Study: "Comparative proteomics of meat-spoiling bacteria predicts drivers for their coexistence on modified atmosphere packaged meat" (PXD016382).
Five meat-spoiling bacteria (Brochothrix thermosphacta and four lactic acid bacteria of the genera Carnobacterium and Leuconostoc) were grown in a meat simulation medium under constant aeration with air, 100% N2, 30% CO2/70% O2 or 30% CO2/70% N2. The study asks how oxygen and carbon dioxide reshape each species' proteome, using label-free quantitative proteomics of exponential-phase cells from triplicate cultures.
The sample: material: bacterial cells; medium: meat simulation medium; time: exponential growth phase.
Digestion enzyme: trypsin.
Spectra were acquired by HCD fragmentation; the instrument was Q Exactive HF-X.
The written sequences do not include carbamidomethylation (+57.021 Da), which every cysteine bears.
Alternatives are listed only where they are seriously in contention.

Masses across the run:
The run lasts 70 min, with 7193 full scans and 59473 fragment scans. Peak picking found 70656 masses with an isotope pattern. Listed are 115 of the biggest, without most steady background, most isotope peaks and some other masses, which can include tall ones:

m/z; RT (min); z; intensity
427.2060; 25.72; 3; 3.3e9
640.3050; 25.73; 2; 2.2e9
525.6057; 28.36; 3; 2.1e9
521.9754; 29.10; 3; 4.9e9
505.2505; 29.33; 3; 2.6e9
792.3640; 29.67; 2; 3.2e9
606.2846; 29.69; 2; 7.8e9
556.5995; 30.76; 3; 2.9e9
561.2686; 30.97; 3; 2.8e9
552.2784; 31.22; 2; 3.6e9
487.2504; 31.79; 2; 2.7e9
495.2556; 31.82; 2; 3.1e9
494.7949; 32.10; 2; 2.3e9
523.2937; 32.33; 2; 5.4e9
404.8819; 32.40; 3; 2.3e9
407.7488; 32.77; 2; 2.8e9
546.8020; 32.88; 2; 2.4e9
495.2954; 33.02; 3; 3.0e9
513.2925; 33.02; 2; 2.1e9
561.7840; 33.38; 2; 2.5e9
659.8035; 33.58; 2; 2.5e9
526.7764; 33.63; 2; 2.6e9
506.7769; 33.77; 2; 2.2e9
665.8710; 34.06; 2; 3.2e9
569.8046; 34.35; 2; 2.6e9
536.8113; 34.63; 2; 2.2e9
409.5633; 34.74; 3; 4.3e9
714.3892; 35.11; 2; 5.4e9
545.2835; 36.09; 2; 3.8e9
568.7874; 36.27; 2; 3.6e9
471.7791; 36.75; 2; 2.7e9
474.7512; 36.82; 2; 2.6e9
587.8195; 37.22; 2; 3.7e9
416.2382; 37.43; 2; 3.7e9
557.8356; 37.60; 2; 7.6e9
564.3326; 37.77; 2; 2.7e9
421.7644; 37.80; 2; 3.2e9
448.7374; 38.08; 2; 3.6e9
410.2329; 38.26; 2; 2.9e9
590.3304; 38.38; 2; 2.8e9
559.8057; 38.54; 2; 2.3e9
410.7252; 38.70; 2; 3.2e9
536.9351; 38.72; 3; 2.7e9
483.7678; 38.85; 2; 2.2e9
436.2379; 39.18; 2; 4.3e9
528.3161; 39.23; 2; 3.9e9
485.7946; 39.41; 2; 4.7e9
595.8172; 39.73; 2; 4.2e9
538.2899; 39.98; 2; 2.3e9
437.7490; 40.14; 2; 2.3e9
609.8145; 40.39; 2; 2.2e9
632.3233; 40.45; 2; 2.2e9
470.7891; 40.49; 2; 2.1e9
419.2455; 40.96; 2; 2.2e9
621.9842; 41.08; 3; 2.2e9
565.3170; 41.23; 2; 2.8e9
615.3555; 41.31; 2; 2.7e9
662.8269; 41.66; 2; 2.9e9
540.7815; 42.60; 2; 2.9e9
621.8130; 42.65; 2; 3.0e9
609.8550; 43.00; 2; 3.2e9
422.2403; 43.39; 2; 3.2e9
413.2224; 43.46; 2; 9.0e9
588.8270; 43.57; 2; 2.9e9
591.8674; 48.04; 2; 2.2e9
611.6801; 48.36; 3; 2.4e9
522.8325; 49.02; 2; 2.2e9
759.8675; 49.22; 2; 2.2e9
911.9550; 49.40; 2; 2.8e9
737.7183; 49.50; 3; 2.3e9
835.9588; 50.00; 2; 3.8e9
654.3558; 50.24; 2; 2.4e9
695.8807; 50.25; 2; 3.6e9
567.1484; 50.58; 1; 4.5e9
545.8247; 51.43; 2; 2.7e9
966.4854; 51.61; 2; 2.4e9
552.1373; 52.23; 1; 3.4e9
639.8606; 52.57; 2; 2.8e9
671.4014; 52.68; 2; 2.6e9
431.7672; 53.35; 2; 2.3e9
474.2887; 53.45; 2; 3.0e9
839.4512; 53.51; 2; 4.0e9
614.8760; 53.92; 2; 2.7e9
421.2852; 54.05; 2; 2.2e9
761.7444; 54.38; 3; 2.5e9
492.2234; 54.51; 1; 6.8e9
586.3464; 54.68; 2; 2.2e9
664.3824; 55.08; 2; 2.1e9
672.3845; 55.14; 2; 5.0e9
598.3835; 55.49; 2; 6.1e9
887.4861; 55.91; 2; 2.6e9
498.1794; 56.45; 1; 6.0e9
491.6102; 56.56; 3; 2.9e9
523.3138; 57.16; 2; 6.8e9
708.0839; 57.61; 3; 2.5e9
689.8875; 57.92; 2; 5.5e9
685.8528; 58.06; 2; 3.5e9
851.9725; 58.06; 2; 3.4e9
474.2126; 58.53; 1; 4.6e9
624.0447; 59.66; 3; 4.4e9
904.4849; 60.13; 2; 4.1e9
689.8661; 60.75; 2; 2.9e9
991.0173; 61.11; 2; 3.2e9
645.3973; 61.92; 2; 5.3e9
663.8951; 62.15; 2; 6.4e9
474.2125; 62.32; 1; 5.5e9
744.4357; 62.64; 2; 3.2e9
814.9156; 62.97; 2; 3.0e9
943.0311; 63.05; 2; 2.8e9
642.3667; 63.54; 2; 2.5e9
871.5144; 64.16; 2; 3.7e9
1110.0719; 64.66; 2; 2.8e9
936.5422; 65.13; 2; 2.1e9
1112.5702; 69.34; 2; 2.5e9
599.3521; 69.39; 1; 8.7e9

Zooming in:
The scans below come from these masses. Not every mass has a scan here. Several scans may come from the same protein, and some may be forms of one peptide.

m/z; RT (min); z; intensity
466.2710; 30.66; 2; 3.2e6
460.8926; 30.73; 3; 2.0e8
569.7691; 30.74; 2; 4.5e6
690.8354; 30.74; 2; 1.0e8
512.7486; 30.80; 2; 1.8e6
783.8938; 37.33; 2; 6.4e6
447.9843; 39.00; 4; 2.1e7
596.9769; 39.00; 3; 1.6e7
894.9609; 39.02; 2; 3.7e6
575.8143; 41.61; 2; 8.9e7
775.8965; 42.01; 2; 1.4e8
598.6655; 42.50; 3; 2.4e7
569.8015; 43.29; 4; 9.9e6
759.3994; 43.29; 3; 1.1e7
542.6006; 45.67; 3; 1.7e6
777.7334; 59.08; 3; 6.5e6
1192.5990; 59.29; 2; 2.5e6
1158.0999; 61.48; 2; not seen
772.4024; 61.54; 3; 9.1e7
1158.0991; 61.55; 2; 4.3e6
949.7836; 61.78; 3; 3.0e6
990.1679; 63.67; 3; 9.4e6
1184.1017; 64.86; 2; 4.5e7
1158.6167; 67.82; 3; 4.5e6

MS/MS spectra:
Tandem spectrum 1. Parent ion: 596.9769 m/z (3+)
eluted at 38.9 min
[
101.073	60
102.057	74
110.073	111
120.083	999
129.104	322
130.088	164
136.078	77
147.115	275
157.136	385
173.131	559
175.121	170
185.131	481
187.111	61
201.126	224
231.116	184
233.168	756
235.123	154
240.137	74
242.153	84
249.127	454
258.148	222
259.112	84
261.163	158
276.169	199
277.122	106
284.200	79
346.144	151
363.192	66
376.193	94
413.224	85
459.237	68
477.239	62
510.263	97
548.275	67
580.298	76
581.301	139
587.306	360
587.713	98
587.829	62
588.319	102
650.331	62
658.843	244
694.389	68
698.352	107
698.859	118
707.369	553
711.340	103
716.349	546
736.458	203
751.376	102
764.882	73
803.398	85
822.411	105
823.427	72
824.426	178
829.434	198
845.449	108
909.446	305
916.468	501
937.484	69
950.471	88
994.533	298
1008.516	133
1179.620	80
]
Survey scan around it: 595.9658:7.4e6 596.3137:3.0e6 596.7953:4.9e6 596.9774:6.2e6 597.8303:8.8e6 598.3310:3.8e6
Assignments: y1 (147.12), y4 (510.26), y5 (581.30), y6 (694.39), y7 (823.43), y8 (937.48), y10 (1179.62), y11^2 (658.84), y12^2 (707.37), y13^2 (764.88), b2 (261.16), b3 (376.19), b9^2 (548.28), y1-H2O (129.10), y1-NH3 (130.09), y2-H2O (258.15), y11-NH3^2 (650.33), y12-NH3^2 (698.86), a2 (233.17), E immonium (102.06), H immonium (110.07), F immonium (120.08)
Ranked matches: {"FIDPHNKNELASFEK": "99%"}
Probable second peptide in the scan: ALVSATEM(ox)LNK/2 at m/z 596.82, with b2 (185.13), b3 (284.20), y6 (751.38), y7 (822.41), y8 (909.45), y9 (1008.52)

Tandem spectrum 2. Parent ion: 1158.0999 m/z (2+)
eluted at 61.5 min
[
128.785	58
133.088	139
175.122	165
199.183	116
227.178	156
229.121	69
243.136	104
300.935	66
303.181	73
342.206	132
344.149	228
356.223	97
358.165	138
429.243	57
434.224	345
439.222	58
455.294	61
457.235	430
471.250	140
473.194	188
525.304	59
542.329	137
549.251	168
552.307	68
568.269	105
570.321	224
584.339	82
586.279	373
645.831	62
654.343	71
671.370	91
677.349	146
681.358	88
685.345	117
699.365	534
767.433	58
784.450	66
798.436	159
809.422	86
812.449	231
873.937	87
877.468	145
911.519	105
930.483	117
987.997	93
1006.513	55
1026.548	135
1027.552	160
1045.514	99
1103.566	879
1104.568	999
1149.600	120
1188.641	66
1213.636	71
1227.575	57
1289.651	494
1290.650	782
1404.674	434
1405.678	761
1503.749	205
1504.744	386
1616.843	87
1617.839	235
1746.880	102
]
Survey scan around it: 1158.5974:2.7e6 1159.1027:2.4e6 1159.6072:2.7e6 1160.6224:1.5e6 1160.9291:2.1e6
Assignments: y1 (175.12), y2 (303.18), y3 (434.22), y4 (549.25), y5 (677.35), y7 (877.47), y8 (1006.51), y9 (1103.57), y10 (1289.65), y11 (1404.67), y12 (1503.75), y13 (1616.84), b2 (227.18), b3 (342.21), b4 (457.24), b5 (570.32), b6 (699.37), b7 (812.45), b8 (911.52), b9 (1026.55), b4-H2O (439.22), b5-H2O (552.31), b6-H2O (681.36), a2 (199.18), a4 (429.24), a5 (542.33), a6 (671.37), a7 (784.45), int. LD (229.12), int. LE (243.14), int. LDD (344.15), int. LEL (356.22), int. DLE (358.17), int. LELV (455.29), int. DLEL (471.25), int. DDLE (473.19), b9 13C (1027.55), y9 13C (1104.57), y10 13C (1290.65)
Ranked matches: {"LLDDLELVDWPESIKDMQR": "99%"}

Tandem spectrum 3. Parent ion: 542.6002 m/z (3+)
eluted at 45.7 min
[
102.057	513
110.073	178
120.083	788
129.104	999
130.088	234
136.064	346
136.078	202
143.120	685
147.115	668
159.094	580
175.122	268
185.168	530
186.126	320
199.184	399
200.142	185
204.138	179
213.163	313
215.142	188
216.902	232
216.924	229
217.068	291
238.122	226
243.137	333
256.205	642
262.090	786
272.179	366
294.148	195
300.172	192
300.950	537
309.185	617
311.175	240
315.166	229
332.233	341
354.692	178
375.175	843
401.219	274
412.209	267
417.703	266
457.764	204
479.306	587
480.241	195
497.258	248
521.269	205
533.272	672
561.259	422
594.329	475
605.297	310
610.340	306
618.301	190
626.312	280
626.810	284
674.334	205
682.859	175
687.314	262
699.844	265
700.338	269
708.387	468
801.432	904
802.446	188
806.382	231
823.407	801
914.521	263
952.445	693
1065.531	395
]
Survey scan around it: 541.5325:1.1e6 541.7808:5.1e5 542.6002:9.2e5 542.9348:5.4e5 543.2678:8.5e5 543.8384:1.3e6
Assignments: y1 (147.12), y3 (332.23), y4 (479.31), y5 (594.33), y6 (708.39), y6^2 (354.69), y7 (823.41), y7^2 (412.21), y8 (952.45), y9 (1065.53), y9^2 (533.27), y10^2 (626.31), y11^2 (682.86), b2 (262.09), b3 (375.18), b4 (561.26), b5 (674.33), y1-H2O (129.10), y1-NH3 (130.09), y7-NH3 (806.38), b3-CH4SO (311.18), b4-CH4SO (497.26), b5-CH4SO (610.34), precursor-CH4SO^3 (521.27), E immonium (102.06), F immonium (120.08), W immonium (159.09), y10^2 13C (626.81)
Ranked matches: {"M(ox)NLWLEDNDFGKK": "99%"}

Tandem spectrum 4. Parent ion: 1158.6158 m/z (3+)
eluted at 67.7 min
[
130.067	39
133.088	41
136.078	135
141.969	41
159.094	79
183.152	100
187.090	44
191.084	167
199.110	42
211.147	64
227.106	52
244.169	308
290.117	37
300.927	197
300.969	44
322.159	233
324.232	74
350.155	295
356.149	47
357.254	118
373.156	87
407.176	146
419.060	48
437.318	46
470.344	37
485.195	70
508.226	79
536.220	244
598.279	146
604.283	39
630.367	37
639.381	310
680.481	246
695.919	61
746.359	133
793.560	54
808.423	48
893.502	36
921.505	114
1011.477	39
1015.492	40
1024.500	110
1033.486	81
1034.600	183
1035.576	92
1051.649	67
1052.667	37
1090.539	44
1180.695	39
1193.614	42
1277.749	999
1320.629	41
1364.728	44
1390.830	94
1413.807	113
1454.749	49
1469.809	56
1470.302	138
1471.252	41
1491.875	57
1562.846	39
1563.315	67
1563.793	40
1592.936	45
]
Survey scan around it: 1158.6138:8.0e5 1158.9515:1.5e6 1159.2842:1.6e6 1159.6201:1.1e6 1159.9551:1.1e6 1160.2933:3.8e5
Assignments: y2 (244.17), y3 (357.25), y4 (470.34), y6 (680.48), y7 (793.56), y9 (1051.65), y10 (1180.70), y11 (1277.75), y11^2 (639.38), y12 (1390.83), y12^2 (695.92), y13 (1491.88), y14 (1592.94), y24^2 (1364.73), y26^2 (1469.81), y28^2 (1562.85), b2 (350.16), b3 (407.18), b4 (536.22), b6 (746.36), y11-H2O^2 (630.37), b18-H2O^2 (1033.49), a2 (322.16), a4 (508.23), int. PI-CO (183.15), int. EP-CO (199.11), int. PI (211.15), int. EP (227.11), int. LPL (324.23), int. PEE (356.15), int. WGE (373.16), int. LPLL (437.32), int. PEEE (485.20), int. PEEEL (598.28), Y immonium (136.08), W immonium (159.09), y26^2 13C (1470.30)
Ranked matches: {"YWGEPIPVIHWEDGTTTTLPEEELPLLLPK": "90%"}

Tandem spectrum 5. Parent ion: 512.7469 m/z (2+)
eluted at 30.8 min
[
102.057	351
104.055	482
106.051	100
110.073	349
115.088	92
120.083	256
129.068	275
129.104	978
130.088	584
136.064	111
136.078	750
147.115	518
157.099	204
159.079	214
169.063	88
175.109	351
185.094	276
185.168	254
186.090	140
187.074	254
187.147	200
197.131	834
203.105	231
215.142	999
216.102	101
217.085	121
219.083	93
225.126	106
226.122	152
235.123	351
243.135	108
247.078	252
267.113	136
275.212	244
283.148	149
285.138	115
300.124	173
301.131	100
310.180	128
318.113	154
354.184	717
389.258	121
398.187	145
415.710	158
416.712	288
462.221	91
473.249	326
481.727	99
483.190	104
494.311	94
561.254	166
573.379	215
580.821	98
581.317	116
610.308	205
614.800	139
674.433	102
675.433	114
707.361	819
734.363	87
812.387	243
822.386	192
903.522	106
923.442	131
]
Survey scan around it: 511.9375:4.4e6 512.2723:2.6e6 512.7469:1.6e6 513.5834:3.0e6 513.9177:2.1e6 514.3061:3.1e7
Assignments: y1 (147.12), y2 (310.18), y3 (473.25), y4 (610.31), y5 (707.36), y5^2 (354.18), y6 (822.39), y7 (923.44), y7^2 (462.22), b2 (203.11), y1-H2O (129.10), y1-NH3 (130.09), b2-H2O (185.09), b3-H2O (300.12), a2 (175.11), int. PHY (398.19), int. PHYY (561.25), H immonium (110.07), Y immonium (136.08)
Ranked matches: {"TTDPHYYK": "99%"}

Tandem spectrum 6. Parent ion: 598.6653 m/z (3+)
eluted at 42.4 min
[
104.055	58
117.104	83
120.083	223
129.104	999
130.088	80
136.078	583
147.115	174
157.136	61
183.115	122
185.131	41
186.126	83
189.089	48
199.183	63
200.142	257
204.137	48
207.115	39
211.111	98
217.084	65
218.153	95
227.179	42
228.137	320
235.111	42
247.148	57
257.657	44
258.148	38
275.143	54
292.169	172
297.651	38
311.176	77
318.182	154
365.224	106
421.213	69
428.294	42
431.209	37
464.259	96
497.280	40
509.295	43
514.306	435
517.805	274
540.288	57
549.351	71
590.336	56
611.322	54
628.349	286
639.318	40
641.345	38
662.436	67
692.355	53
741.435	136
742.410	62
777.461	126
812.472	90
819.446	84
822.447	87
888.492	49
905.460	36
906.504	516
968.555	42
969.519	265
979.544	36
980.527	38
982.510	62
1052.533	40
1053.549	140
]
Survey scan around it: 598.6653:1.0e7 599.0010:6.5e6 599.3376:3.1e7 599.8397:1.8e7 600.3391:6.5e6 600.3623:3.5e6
Assignments: y1 (147.12), y2 (204.14), y3 (318.18), y5 (514.31), y5^2 (257.66), y6 (628.35), y7 (741.44), y8 (812.47), b2 (186.13), b6 (590.34), b9 (819.45), b10 (982.51), b11 (1053.55), y1-H2O (129.10), y1-NH3 (130.09), y5-NH3 (497.28), y6-NH3 (611.32), int. TGV (258.15), int. NPV (311.18), F immonium (120.08), Y immonium (136.08)
Ranked matches: {"GKTGVFTGAYAINPVNGK": "99%"}
Probable second peptide in the scan: YKEDIALFAK/2 at m/z 599.34, with y2 (218.15), b2 (292.17), y3 (365.22), b3 (421.21), y5 (549.35), y6 (662.44), y7 (777.46), y8 (906.50), b8 (980.53)

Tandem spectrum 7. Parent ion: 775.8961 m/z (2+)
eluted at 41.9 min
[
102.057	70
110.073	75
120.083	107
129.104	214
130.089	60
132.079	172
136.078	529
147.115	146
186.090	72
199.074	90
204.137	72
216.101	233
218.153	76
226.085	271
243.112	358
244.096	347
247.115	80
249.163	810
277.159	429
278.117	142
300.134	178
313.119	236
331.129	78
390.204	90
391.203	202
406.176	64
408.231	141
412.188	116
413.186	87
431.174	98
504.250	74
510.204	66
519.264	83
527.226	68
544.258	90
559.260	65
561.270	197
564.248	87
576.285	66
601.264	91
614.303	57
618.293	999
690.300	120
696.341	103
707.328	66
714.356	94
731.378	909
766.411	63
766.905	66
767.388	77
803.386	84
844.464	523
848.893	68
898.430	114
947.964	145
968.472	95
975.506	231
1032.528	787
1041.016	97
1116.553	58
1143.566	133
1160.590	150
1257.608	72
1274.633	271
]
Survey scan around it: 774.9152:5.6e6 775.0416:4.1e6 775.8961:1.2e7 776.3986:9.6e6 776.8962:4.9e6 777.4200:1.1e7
Assignments: y1 (147.12), y3 (390.20), y4 (504.25), y5 (561.27), y6 (618.29), y7 (731.38), y8 (844.46), y9 (975.51), y10 (1032.53), y11 (1160.59), y12 (1274.63), b2 (277.16), b3 (391.20), b4 (519.26), b5 (576.29), b6 (707.33), y1-H2O (129.10), y1-NH3 (130.09), y6-NH3 (601.26), y7-NH3 (714.36), b5-NH3 (559.26), b6-NH3 (690.30), b7-NH3 (803.39), a2 (249.16), precursor-NH3^2 (767.39), int. QG (186.09), int. NE-CO (216.10), int. NE-H2O (226.09), int. NQ (243.11), int. NE (244.10), int. YN (278.12), int. NQG (300.13), int. YNQ (406.18), int. NQGM (431.17), E immonium (102.06), Y immonium (136.08)
Ranked matches: {"LYNQGMILGGNNEK": "99%"}

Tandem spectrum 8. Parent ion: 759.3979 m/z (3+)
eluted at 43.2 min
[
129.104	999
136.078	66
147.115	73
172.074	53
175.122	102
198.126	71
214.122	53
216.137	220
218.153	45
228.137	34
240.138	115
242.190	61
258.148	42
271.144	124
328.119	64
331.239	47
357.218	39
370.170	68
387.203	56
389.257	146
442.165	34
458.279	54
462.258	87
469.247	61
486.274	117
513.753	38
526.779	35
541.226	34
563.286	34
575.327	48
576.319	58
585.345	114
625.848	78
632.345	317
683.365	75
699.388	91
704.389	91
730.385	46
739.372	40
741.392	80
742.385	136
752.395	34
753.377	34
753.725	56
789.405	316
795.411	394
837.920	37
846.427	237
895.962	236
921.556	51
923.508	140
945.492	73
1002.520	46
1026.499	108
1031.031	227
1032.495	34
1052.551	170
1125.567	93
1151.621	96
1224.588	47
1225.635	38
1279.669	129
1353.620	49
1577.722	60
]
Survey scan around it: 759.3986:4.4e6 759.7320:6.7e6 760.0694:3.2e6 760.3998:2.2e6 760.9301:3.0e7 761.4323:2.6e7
Assignments: y1 (175.12), y3 (389.26), y5 (575.33), y6 (632.35), y7 (795.41), y8 (923.51), y8^2 (462.26), y9 (1052.55), y9^2 (526.78), y10 (1151.62), y10^2 (576.32), y11^2 (625.85), y12^2 (683.37), y14^2 (789.41), y15^2 (846.43), y16^2 (895.96), y17^2 (945.49), y18^2 (1002.52), y19^2 (1031.03), y20^3 (730.39), b2 (216.14), b4 (387.20), b5 (486.27), b6 (585.35), b7 (699.39), b10 (1026.50), b10^2 (513.75), b11 (1125.57), b11^2 (563.29), b14^2 (741.39), y15-NH3^2 (837.92), b2-H2O (198.13), b5-NH3 (469.25), a5 (458.28), precursor-NH3^3 (753.73), int. GN (172.07), int. NV (214.12), int. EK-H2O (240.14), int. EK (258.15), int. GNV (271.14), int. PDD (328.12), int. VEK (357.22), int. NPDD (442.17), Y immonium (136.08)
Ranked matches: {"SKGNVVNPDDVVEKYGADTLR": "99%"}

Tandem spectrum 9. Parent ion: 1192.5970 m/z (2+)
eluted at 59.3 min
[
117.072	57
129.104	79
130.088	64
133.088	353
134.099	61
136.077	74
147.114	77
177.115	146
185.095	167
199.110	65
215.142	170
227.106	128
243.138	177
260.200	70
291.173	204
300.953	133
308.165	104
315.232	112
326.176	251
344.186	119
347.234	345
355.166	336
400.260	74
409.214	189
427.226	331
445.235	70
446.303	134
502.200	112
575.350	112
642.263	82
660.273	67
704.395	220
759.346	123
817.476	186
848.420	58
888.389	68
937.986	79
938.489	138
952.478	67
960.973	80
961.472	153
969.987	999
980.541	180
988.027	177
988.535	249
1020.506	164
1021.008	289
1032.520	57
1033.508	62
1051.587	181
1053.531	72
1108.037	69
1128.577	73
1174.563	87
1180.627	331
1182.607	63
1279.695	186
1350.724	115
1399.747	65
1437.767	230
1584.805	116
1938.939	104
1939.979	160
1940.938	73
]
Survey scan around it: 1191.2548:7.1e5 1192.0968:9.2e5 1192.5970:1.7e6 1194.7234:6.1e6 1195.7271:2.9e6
Assignments: y1 (147.11), y2 (260.20), y3 (347.23), y4 (446.30), y5 (575.35), y6 (704.40), y7 (817.48), y8 (980.54), y9 (1051.59), y10 (1180.63), y11 (1279.70), y12 (1350.72), y13 (1437.77), y14 (1584.81), y17^2 (969.99), y18^2 (1020.51), b2 (243.14), b3 (344.19), b4 (445.24), y1-H2O (129.10), y1-NH3 (130.09), y15-NH3^2 (848.42), y17-CH4SO^2 (937.99), y17-H2O^2 (960.97), y17-NH3^2 (961.47), b3-H2O (326.18), b4-H2O (427.23), a2 (215.14), int. TP (199.11), int. PE (227.11), int. PEQ (355.17), int. PEQM(ox) (502.20), int. PEQM(ox)SA (660.27), Y immonium (136.08), y17-CH4SO^2 13C (938.49), y18^2 13C (1021.01)
Ranked matches: {"EITTPEQM(ox)SAVEAYIEEVSLK at M+1": "99%"}

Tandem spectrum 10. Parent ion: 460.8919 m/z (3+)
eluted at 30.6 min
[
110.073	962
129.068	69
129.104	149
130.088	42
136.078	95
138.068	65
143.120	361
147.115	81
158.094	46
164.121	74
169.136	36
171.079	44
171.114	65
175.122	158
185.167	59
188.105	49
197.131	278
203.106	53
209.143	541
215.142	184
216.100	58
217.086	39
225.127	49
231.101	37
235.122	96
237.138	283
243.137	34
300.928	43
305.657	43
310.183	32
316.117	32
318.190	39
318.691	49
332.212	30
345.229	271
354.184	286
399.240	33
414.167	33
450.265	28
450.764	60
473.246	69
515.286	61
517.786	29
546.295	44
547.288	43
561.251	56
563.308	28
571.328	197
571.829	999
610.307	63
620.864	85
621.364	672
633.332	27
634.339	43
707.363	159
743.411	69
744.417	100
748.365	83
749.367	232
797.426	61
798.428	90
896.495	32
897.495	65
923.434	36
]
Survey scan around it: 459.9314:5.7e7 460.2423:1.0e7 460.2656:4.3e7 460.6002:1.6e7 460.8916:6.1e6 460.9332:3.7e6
Compared with scan 5, the neutral mass is about 356.17 Da heavier. Shared peaks include scan 5's y1, y2, y3, y4, y5, y5^2 and y7.
Assignments: y1 (147.12), y2 (310.18), y3 (473.25), y4 (610.31), y4^2 (305.66), y5 (707.36), y5^2 (354.18), y7 (923.43), b2 (243.14), y1-H2O (129.10), y1-NH3 (130.09), y9-NH3^2 (561.25), b2-H2O (225.13), a2 (215.14), H immonium (110.07), Y immonium (136.08)
Ranked matches: {"EINTTDPHYYK": "99%"}

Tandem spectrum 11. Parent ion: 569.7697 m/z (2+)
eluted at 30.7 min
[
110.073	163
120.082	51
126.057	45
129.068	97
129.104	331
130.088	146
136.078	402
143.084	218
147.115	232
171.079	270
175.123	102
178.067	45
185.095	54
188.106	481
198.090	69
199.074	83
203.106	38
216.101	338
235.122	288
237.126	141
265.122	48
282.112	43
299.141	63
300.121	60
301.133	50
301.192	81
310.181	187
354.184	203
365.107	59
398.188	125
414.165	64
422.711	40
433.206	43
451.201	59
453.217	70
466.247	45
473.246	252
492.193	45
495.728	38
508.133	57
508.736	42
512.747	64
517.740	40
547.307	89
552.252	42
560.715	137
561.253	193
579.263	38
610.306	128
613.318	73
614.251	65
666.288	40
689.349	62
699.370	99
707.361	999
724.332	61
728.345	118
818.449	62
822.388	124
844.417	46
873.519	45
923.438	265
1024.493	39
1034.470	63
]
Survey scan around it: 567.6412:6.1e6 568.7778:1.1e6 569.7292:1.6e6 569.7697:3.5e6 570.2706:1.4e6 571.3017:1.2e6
Against scan 5, the neutral mass is about 114.05 Da heavier. Shared peaks include that scan's y1, y2, y3, y4, y5, y5^2, y6 and y7.
Assignments: y1 (147.12), y2 (310.18), y3 (473.25), y4 (610.31), y5 (707.36), y5^2 (354.18), y6 (822.39), y7 (923.44), y8 (1024.49), y8^2 (512.75), b2 (216.10), b6 (666.29), y1-H2O (129.10), y1-NH3 (130.09), y7-H2O^2 (453.22), b2-H2O (198.09), b2-NH3 (199.07), b3-H2O (299.14), b3-NH3 (300.12), b4-H2O (414.17), a2 (188.11), precursor-NH3^2 (561.25), int. TT-H2O (185.10), int. TT (203.11), int. PH (235.12), int. HY (301.13), int. PHY (398.19), int. TDPH (451.20), H immonium (110.07), Y immonium (136.08)
Ranked matches: {"NTTDPHYYK": "99%"}

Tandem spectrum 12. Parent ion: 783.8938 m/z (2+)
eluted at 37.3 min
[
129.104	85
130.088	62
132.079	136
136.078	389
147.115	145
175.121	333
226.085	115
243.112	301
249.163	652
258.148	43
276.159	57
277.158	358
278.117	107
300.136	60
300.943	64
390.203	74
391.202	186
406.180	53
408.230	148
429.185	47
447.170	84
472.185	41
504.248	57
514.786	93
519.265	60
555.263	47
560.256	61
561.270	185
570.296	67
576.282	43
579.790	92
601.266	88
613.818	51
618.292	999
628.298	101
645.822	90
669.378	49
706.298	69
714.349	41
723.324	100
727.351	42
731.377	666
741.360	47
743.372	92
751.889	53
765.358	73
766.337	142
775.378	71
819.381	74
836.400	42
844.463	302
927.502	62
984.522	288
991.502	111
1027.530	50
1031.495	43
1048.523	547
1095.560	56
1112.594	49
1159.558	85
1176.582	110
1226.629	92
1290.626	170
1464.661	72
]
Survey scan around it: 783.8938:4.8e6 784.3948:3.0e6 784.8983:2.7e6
Compared with scan 7, the neutral mass is about 16.00 Da heavier. The peaks in common include scan 7's b5, y1, y3, y4, y5, y6, y7 and y8. Shifted by that mass: that scan's b6 to 723.32, y9 to 991.50, y10 to 1048.52, y11 to 1176.58, y12 to 1290.63.
Assignments: y1 (147.12), y2 (276.16), y3 (390.20), y4 (504.25), y5 (561.27), y6 (618.29), y7 (731.38), y8 (844.46), y9 (991.50), y10 (1048.52), y11 (1176.58), y12 (1290.63), y12^2 (645.82), y13^2 (727.35), b2 (277.16), b3 (391.20), b4 (519.27), b5 (576.28), b6 (723.32), b7 (836.40), y1-H2O (129.10), y1-NH3 (130.09), y2-H2O (258.15), y6-NH3 (601.27), y7-NH3 (714.35), y9-CH4SO (927.50), y10-CH4SO (984.52), y10-NH3 (1031.50), y11-H2O^2 (579.79), y12-CH4SO (1226.63), y12-CH4SO^2 (613.82), b6-NH3 (706.30), b7-NH3 (819.38), a2 (249.16), precursor-CH4SO^2 (751.89), precursor-NH3^2 (775.38), int. NQ (243.11), int. YN (278.12), int. NQG (300.14), int. YNQ (406.18), int. NQGM(ox) (447.17), Y immonium (136.08)
Ranked matches: {"LYNQGM(ox)ILGGNNEK": "99%"}

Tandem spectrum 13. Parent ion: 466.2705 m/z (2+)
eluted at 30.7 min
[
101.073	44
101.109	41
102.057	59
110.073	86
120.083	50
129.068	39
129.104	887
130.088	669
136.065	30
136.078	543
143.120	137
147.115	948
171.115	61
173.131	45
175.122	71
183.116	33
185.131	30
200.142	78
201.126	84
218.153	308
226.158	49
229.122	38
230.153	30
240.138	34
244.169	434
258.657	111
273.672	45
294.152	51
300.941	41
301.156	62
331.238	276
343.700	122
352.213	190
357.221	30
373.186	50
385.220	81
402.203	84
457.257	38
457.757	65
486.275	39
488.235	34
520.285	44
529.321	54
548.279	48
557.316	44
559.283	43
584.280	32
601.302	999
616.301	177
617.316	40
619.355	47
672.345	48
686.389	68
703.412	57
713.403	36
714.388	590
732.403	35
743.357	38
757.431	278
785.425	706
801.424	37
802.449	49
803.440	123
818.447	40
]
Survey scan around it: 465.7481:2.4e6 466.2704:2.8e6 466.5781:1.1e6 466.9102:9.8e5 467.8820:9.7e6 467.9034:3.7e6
Assignments: y1 (147.12), y2 (218.15), y3 (331.24), y6 (703.41), y6^2 (352.21), y7 (818.45), b2 (229.12), b3 (385.22), b4 (486.28), b5 (601.30), b5^2 (301.16), b6 (714.39), b7 (785.43), y1-H2O (129.10), y1-NH3 (130.09), y2-H2O (200.14), y6-NH3 (686.39), y6-NH3^2 (343.70), y7-NH3 (801.42), b5-NH3 (584.28), a2 (201.13), a7 (757.43), precursor-NH3^2 (457.76), int. LA (185.13), int. DRT (373.19), K immonium (101.11)
Ranked matches: {"LDRTDLAK": "99%"}

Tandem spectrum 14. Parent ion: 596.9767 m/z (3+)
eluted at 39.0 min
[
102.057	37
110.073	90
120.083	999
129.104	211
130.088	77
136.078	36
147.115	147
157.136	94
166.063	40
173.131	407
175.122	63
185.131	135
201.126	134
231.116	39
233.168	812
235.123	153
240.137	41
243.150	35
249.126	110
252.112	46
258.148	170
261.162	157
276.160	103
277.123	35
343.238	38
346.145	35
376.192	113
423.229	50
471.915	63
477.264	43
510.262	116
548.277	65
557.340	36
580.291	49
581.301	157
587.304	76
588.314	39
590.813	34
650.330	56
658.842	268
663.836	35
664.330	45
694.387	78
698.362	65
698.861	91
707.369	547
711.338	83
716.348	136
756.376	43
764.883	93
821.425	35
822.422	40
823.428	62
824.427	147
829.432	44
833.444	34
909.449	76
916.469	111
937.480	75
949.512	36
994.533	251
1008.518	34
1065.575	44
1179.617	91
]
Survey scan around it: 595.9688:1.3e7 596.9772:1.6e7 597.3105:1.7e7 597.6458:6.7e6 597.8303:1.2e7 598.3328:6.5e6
Same precursor as scan 1 and at about the same time. Shared peaks include scan 1's y5, y6, y7, y8, y10, y11^2, y12^2 and y13^2.
Assignments: y1 (147.12), y2 (276.16), y3 (423.23), y4 (510.26), y5 (581.30), y6 (694.39), y7 (823.43), y8 (937.48), y9 (1065.58), y10 (1179.62), y11^2 (658.84), y12^2 (707.37), y12^3 (471.92), y13^2 (764.88), y14^2 (821.43), b2 (261.16), b3 (376.19), b9^2 (548.28), y1-H2O (129.10), y1-NH3 (130.09), y2-H2O (258.15), y11-NH3^2 (650.33), y12-H2O^2 (698.36), y12-NH3^2 (698.86), y13-NH3^2 (756.38), b2-H2O (243.15), a2 (233.17), int. LA-CO (157.14), int. LA (185.13), int. PH (235.12), int. FE-CO (249.13), int. HN (252.11), int. FE (277.12), int. PHNK (477.26), E immonium (102.06), H immonium (110.07), F immonium (120.08)
Ranked matches: {"FIDPHNKNELASFEK": "99%"}

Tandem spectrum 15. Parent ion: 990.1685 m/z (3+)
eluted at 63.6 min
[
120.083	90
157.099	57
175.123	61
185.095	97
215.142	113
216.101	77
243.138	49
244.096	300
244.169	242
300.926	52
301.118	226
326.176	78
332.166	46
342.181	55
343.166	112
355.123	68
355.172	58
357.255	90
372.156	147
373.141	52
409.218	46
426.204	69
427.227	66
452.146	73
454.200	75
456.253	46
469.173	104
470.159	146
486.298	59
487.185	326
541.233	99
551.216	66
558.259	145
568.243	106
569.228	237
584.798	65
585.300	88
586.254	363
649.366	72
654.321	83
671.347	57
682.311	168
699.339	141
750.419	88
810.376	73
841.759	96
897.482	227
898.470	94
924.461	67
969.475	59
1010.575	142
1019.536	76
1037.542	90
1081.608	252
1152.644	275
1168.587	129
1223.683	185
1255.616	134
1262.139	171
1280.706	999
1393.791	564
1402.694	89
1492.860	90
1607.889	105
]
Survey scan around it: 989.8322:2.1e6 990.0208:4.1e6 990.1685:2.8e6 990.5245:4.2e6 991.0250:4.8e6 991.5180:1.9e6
Assignments: y18^2 (1019.54), y22^2 (1262.14), b2 (243.14), b3-H2O (326.18), b4-H2O (427.23), a2 (215.14)
Ranked matches: {"EITTPEQMSAVEAYIEEVSLKTDLDR at M+1": "45%"}

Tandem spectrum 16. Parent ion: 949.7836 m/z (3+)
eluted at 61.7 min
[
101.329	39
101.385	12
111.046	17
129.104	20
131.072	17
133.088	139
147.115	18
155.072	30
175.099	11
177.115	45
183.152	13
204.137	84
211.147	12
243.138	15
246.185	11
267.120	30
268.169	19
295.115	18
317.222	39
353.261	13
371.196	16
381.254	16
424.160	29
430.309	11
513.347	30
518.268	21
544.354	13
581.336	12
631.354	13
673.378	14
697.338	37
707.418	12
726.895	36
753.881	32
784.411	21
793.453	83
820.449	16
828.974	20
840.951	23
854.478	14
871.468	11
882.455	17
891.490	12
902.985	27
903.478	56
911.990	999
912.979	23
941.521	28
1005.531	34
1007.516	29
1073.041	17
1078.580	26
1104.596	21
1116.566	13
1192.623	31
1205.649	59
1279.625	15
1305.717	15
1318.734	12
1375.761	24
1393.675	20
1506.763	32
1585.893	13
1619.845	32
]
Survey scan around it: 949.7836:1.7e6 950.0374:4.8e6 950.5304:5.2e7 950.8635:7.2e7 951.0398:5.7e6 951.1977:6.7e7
Assignments: y1 (147.12), y19^2 (1007.52), y20^2 (1073.04), b2 (295.12), b3 (424.16), y1-H2O (129.10), a2 (267.12)
Ranked matches: {"MYEMFMGPLDASIAWNENGLEGSRK at M+1": "60%"}

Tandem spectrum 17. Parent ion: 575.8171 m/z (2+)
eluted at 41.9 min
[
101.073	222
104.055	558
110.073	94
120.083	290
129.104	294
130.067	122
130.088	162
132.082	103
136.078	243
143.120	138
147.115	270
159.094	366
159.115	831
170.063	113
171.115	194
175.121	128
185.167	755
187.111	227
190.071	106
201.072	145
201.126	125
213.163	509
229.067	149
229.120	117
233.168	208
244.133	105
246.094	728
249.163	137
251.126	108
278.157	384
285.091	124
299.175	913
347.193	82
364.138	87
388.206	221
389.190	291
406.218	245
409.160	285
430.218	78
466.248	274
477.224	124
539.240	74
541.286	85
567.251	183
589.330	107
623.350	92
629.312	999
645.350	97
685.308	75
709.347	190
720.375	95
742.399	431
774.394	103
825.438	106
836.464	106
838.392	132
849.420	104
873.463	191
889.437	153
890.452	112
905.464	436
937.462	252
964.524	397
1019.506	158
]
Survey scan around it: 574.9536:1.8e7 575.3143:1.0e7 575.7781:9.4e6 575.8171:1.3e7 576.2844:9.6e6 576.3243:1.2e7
Assignments: y1 (147.12), y5 (623.35), y7 (836.46), y9 (964.52), b2 (187.11), b3 (244.13), y1-H2O (129.10), y1-NH3 (130.09), a2 (159.12), F immonium (120.08)
Ranked matches: {"SVGANVEFTVK": "99%"}
Probable second peptide in the scan: MNYIYGYAR/2 at m/z 575.78, with y1 (175.12), b2 (246.09), b3 (409.16), y4 (466.25), y5 (629.31), b5 (685.31), y6 (742.40), y7 (905.46), y8 (1019.51)

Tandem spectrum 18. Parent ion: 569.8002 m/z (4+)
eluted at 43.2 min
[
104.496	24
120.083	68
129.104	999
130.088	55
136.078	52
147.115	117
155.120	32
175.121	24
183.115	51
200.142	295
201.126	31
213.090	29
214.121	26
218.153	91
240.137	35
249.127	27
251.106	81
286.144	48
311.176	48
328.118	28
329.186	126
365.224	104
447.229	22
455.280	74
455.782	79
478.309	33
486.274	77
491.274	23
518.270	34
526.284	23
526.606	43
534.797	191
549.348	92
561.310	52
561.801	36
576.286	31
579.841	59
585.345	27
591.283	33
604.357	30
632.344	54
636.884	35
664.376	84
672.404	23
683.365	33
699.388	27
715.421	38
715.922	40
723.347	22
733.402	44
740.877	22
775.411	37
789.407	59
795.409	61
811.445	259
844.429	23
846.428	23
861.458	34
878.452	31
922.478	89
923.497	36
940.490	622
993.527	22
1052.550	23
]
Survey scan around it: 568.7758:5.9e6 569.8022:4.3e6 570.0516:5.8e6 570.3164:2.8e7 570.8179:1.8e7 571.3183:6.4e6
Same neutral mass as scan 8, in a different charge state and at about the same time. Shared peaks include scan 8's b7, y1, y6, y7, y9, y12^2, y14^2 and y15^2.
Assignments: y1 (175.12), y6 (632.34), y7 (795.41), y9 (1052.55), y12^2 (683.37), y13^2 (740.88), y14^2 (789.41), y14^3 (526.61), y15^2 (846.43), b5 (486.27), b6 (585.35), b7 (699.39), y9-NH3^2 (518.27), b9-H2O^2 (447.23), Y immonium (136.08)
Ranked matches: {"SKGNVVNPDDVVEKYGADTLR": "90%"}

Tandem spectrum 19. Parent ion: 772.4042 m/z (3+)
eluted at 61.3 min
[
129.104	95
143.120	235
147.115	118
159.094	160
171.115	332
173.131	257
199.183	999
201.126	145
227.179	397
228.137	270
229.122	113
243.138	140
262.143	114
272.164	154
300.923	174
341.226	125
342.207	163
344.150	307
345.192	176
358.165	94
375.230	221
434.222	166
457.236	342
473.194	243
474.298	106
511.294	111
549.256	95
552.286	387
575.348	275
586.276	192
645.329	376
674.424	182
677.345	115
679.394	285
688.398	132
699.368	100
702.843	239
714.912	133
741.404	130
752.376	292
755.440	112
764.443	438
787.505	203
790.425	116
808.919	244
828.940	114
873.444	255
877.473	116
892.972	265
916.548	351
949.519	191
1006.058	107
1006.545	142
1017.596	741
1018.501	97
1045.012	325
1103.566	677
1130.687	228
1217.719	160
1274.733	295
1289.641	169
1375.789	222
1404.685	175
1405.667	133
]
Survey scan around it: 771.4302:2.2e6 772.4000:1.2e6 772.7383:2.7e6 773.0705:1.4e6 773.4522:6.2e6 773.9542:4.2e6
The same neutral mass as scan 2, at another charge and at about the same time. Recurring here: that scan's b6, y3, y4, y5, y7, y9, y10 and y11.
Assignments: y3 (434.22), y4 (549.26), y5 (677.35), y6 (790.43), y7 (877.47), y9 (1103.57), y9^2 (552.29), y10 (1289.64), y10^2 (645.33), y11 (1404.69), y11^2 (702.84), y12^2 (752.38), y13^2 (808.92), y14^2 (873.44), y17^2 (1045.01), b2 (227.18), b3 (342.21), b4 (457.24), b6 (699.37), a2 (199.18), int. LDD (344.15), int. DLE (358.17), int. DDLE (473.19), W immonium (159.09)
Ranked matches: {"LLDDLELVDWPESIKDMQR": "99%"}

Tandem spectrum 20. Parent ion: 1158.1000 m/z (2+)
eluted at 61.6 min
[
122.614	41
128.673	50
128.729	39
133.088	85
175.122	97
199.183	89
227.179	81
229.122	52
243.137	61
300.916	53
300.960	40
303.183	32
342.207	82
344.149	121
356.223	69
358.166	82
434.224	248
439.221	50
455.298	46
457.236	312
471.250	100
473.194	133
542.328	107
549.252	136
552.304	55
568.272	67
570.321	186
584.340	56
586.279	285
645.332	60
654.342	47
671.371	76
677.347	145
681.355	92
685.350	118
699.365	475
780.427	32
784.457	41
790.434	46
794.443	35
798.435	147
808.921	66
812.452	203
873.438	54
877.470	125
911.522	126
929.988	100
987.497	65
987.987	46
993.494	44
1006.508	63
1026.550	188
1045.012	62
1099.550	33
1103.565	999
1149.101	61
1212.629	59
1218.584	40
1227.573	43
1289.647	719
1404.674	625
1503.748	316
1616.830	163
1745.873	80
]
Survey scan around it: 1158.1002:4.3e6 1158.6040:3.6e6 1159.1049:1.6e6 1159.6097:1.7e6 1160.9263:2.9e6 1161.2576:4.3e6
Same precursor as scan 2 and at about the same time. Shared peaks include that scan's y5, y7, y8, y9, y10, y11, y12 and y13.
Assignments: y1 (175.12), y2 (303.18), y3 (434.22), y4 (549.25), y5 (677.35), y6 (790.43), y7 (877.47), y8 (1006.51), y9 (1103.57), y10 (1289.65), y10^2 (645.33), y11 (1404.67), y12 (1503.75), y13 (1616.83), y13^2 (808.92), y14 (1745.87), y14^2 (873.44), y15^2 (929.99), y16^2 (987.50), y17^2 (1045.01), b2 (227.18), b3 (342.21), b4 (457.24), b5 (570.32), b6 (699.37), b7 (812.45), b8 (911.52), b9 (1026.55), b10 (1212.63), b4-H2O (439.22), b6-H2O (681.36), b7-H2O (794.44), a2 (199.18), a5 (542.33), a6 (671.37), a7 (784.46), precursor-H2O^2 (1149.10), int. LD (229.12), int. LE (243.14), int. LDD (344.15), int. LEL (356.22), int. DLE (358.17), int. DLEL (471.25), int. DDLE (473.19)
Ranked matches: {"LLDDLELVDWPESIKDMQR": "99%"}

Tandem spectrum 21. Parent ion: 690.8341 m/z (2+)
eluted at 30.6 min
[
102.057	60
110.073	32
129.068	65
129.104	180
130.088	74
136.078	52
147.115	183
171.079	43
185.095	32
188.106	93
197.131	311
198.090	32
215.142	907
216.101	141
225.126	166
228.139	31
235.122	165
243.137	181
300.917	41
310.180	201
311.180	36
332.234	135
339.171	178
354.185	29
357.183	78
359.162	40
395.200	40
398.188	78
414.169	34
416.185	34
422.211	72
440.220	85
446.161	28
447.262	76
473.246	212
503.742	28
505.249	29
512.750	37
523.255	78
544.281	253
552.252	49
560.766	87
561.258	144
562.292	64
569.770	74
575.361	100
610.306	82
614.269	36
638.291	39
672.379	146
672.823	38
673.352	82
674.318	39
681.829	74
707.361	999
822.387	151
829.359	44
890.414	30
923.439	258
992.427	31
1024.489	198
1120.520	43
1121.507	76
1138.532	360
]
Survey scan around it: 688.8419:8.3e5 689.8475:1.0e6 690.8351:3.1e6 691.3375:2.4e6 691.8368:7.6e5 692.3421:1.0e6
The same neutral mass as scan 10, in a different charge state and at about the same time. Recurring here: scan 10's b2, y1, y2, y3, y4, y5, y5^2 and y7.
Assignments: y1 (147.12), y2 (310.18), y3 (473.25), y4 (610.31), y5 (707.36), y5^2 (354.19), y6 (822.39), y7 (923.44), y8 (1024.49), y8^2 (512.75), y9 (1138.53), y9^2 (569.77), b2 (243.14), b3 (357.18), y1-H2O (129.10), y1-NH3 (130.09), y8-H2O^2 (503.74), y9-H2O (1120.52), y9-NH3 (1121.51), y9-H2O^2 (560.77), y9-NH3^2 (561.26), b2-H2O (225.13), b3-H2O (339.17), b4-H2O (440.22), b8-H2O (890.41), a1 (102.06), a2 (215.14), precursor-H2O^2 (681.83), int. NT-CO (188.11), int. NT-H2O (198.09), int. NT (216.10), int. IN (228.14), int. PH (235.12), int. PHY (398.19), H immonium (110.07), Y immonium (136.08)
Ranked matches: {"EINTTDPHYYK": "99%"}

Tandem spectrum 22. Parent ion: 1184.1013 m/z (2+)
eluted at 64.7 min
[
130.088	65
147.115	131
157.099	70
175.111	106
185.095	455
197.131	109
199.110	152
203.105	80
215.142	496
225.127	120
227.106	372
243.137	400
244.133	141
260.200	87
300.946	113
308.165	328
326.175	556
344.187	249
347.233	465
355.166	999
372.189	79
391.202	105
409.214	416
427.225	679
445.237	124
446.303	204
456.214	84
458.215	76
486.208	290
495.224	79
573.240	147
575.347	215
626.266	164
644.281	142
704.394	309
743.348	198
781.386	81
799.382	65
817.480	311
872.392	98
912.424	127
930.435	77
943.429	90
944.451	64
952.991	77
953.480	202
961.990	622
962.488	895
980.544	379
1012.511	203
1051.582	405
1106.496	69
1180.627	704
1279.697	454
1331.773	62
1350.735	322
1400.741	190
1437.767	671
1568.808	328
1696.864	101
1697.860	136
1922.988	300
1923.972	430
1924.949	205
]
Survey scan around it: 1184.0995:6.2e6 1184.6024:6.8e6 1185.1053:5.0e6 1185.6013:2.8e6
Assignments: y1 (147.12), y2 (260.20), y3 (347.23), y4 (446.30), y5 (575.35), y6 (704.39), y7 (817.48), y8 (980.54), y9 (1051.58), y10 (1180.63), y11 (1279.70), y12 (1350.74), y13 (1437.77), y14 (1568.81), y15 (1696.86), y17^2 (961.99), y18^2 (1012.51), b2 (243.14), b3 (344.19), b4 (445.24), b8 (930.44), y1-NH3 (130.09), y17-H2O^2 (952.99), y17-NH3^2 (953.48), b2-H2O (225.13), b3-H2O (326.18), b4-H2O (427.23), b7-H2O (781.39), b8-H2O (912.42), a2 (215.14), int. TT-CO (175.11), int. TT-H2O (185.10), int. TP (199.11), int. TT (203.11), int. PE (227.11), int. PEQ (355.17), int. TPEQ (456.21), int. PEQM (486.21), int. PEQMS (573.24), int. PEQMSA (644.28), y17^2 13C (962.49), y15 13C (1697.86)
Ranked matches: {"EITTPEQMSAVEAYIEEVSLK": "99%"}

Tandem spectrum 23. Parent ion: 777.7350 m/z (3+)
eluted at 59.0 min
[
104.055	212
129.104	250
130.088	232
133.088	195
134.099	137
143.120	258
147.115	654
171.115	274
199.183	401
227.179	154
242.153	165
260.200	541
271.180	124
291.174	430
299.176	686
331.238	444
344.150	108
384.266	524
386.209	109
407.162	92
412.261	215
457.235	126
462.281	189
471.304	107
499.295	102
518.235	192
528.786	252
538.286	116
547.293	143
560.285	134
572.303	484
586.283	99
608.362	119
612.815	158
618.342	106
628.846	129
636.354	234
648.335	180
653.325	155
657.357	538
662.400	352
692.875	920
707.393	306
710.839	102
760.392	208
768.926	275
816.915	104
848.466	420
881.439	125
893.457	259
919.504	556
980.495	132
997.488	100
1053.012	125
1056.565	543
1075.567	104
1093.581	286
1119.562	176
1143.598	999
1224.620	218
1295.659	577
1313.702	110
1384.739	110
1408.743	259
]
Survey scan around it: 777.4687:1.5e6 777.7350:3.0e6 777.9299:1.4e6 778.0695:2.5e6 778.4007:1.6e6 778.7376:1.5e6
Against scan 19, this peptide measures about 15.99 Da heavier. Shared peaks include scan 19's b2 and b4. Shifted by that mass, divided by the ion's charge: scan 19's y7 to 893.46, y9 to 1119.56, y9^2 to 560.29, y10^2 to 653.33, y11^2 to 710.84.
Assignments: y7 (893.46), y9 (1119.56), y9^2 (560.29), y10^2 (653.33), y11^2 (710.84), y13^2 (816.92), y14^2 (881.44), y17^2 (1053.01), b2 (227.18), b4 (457.24), a2 (199.18), M immonium (104.06)
Ranked matches: {"LLDDLELVDWPESIKDM(ox)QR": "90%"}

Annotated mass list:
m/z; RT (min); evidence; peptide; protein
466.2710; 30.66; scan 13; LDRTDLAK; leuS
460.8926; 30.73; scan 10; EINTTDPHYYK; leuS
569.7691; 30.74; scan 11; NTTDPHYYK; leuS
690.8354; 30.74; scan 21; EINTTDPHYYK; leuS
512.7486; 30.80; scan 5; TTDPHYYK; leuS
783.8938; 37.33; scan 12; LYNQGM(ox)ILGGNNEK; leuS
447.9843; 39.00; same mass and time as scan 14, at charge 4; FIDPHNKNELASFEK; leuS
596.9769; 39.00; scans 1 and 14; FIDPHNKNELASFEK; leuS
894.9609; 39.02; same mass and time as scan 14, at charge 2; FIDPHNKNELASFEK; leuS
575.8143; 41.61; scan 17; SVGANVEFTVK; leuS
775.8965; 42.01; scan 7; LYNQGMILGGNNEK; leuS
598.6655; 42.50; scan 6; GKTGVFTGAYAINPVNGK; leuS
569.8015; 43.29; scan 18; SKGNVVNPDDVVEKYGADTLR; leuS
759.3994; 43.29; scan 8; SKGNVVNPDDVVEKYGADTLR; leuS
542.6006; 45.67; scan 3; M(ox)NLWLEDNDFGKK; leuS
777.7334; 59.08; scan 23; LLDDLELVDWPESIKDM(ox)QR; leuS
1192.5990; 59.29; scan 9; EITTPEQM(ox)SAVEAYIEEVSLK at M+1; leuS
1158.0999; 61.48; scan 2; LLDDLELVDWPESIKDMQR; leuS
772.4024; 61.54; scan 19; LLDDLELVDWPESIKDMQR; leuS
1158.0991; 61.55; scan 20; LLDDLELVDWPESIKDMQR; leuS
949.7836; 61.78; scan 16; MYEMFMGPLDASIAWNENGLEGSRK at M+1 (uncertain); leuS, if the peptide is right
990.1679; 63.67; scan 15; EITTPEQMSAVEAYIEEVSLKTDLDR at M+1 (only a guess); leuS, if the peptide is right
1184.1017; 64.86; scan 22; EITTPEQMSAVEAYIEEVSLK; leuS
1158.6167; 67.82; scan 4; YWGEPIPVIHWEDGTTTTLPEEELPLLLPK; leuS

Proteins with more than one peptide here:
- Scans 1, 2, 3, 4, 5, 6, 7, 8, 9, 10, 11, 12, 13, 14, 17, 18, 19, 20, 21, 22 and 23: 13 peptides of Leucine--tRNA ligase (leuS, A0AAW8RHJ0). These scans cover residues 123-133, 201-219, 225-235, 268-288, 291-316, 394-406, 422-451, 503-517, 563-576 and 580-600 of its 804 residues. Scans 15 and 16 may belong here too.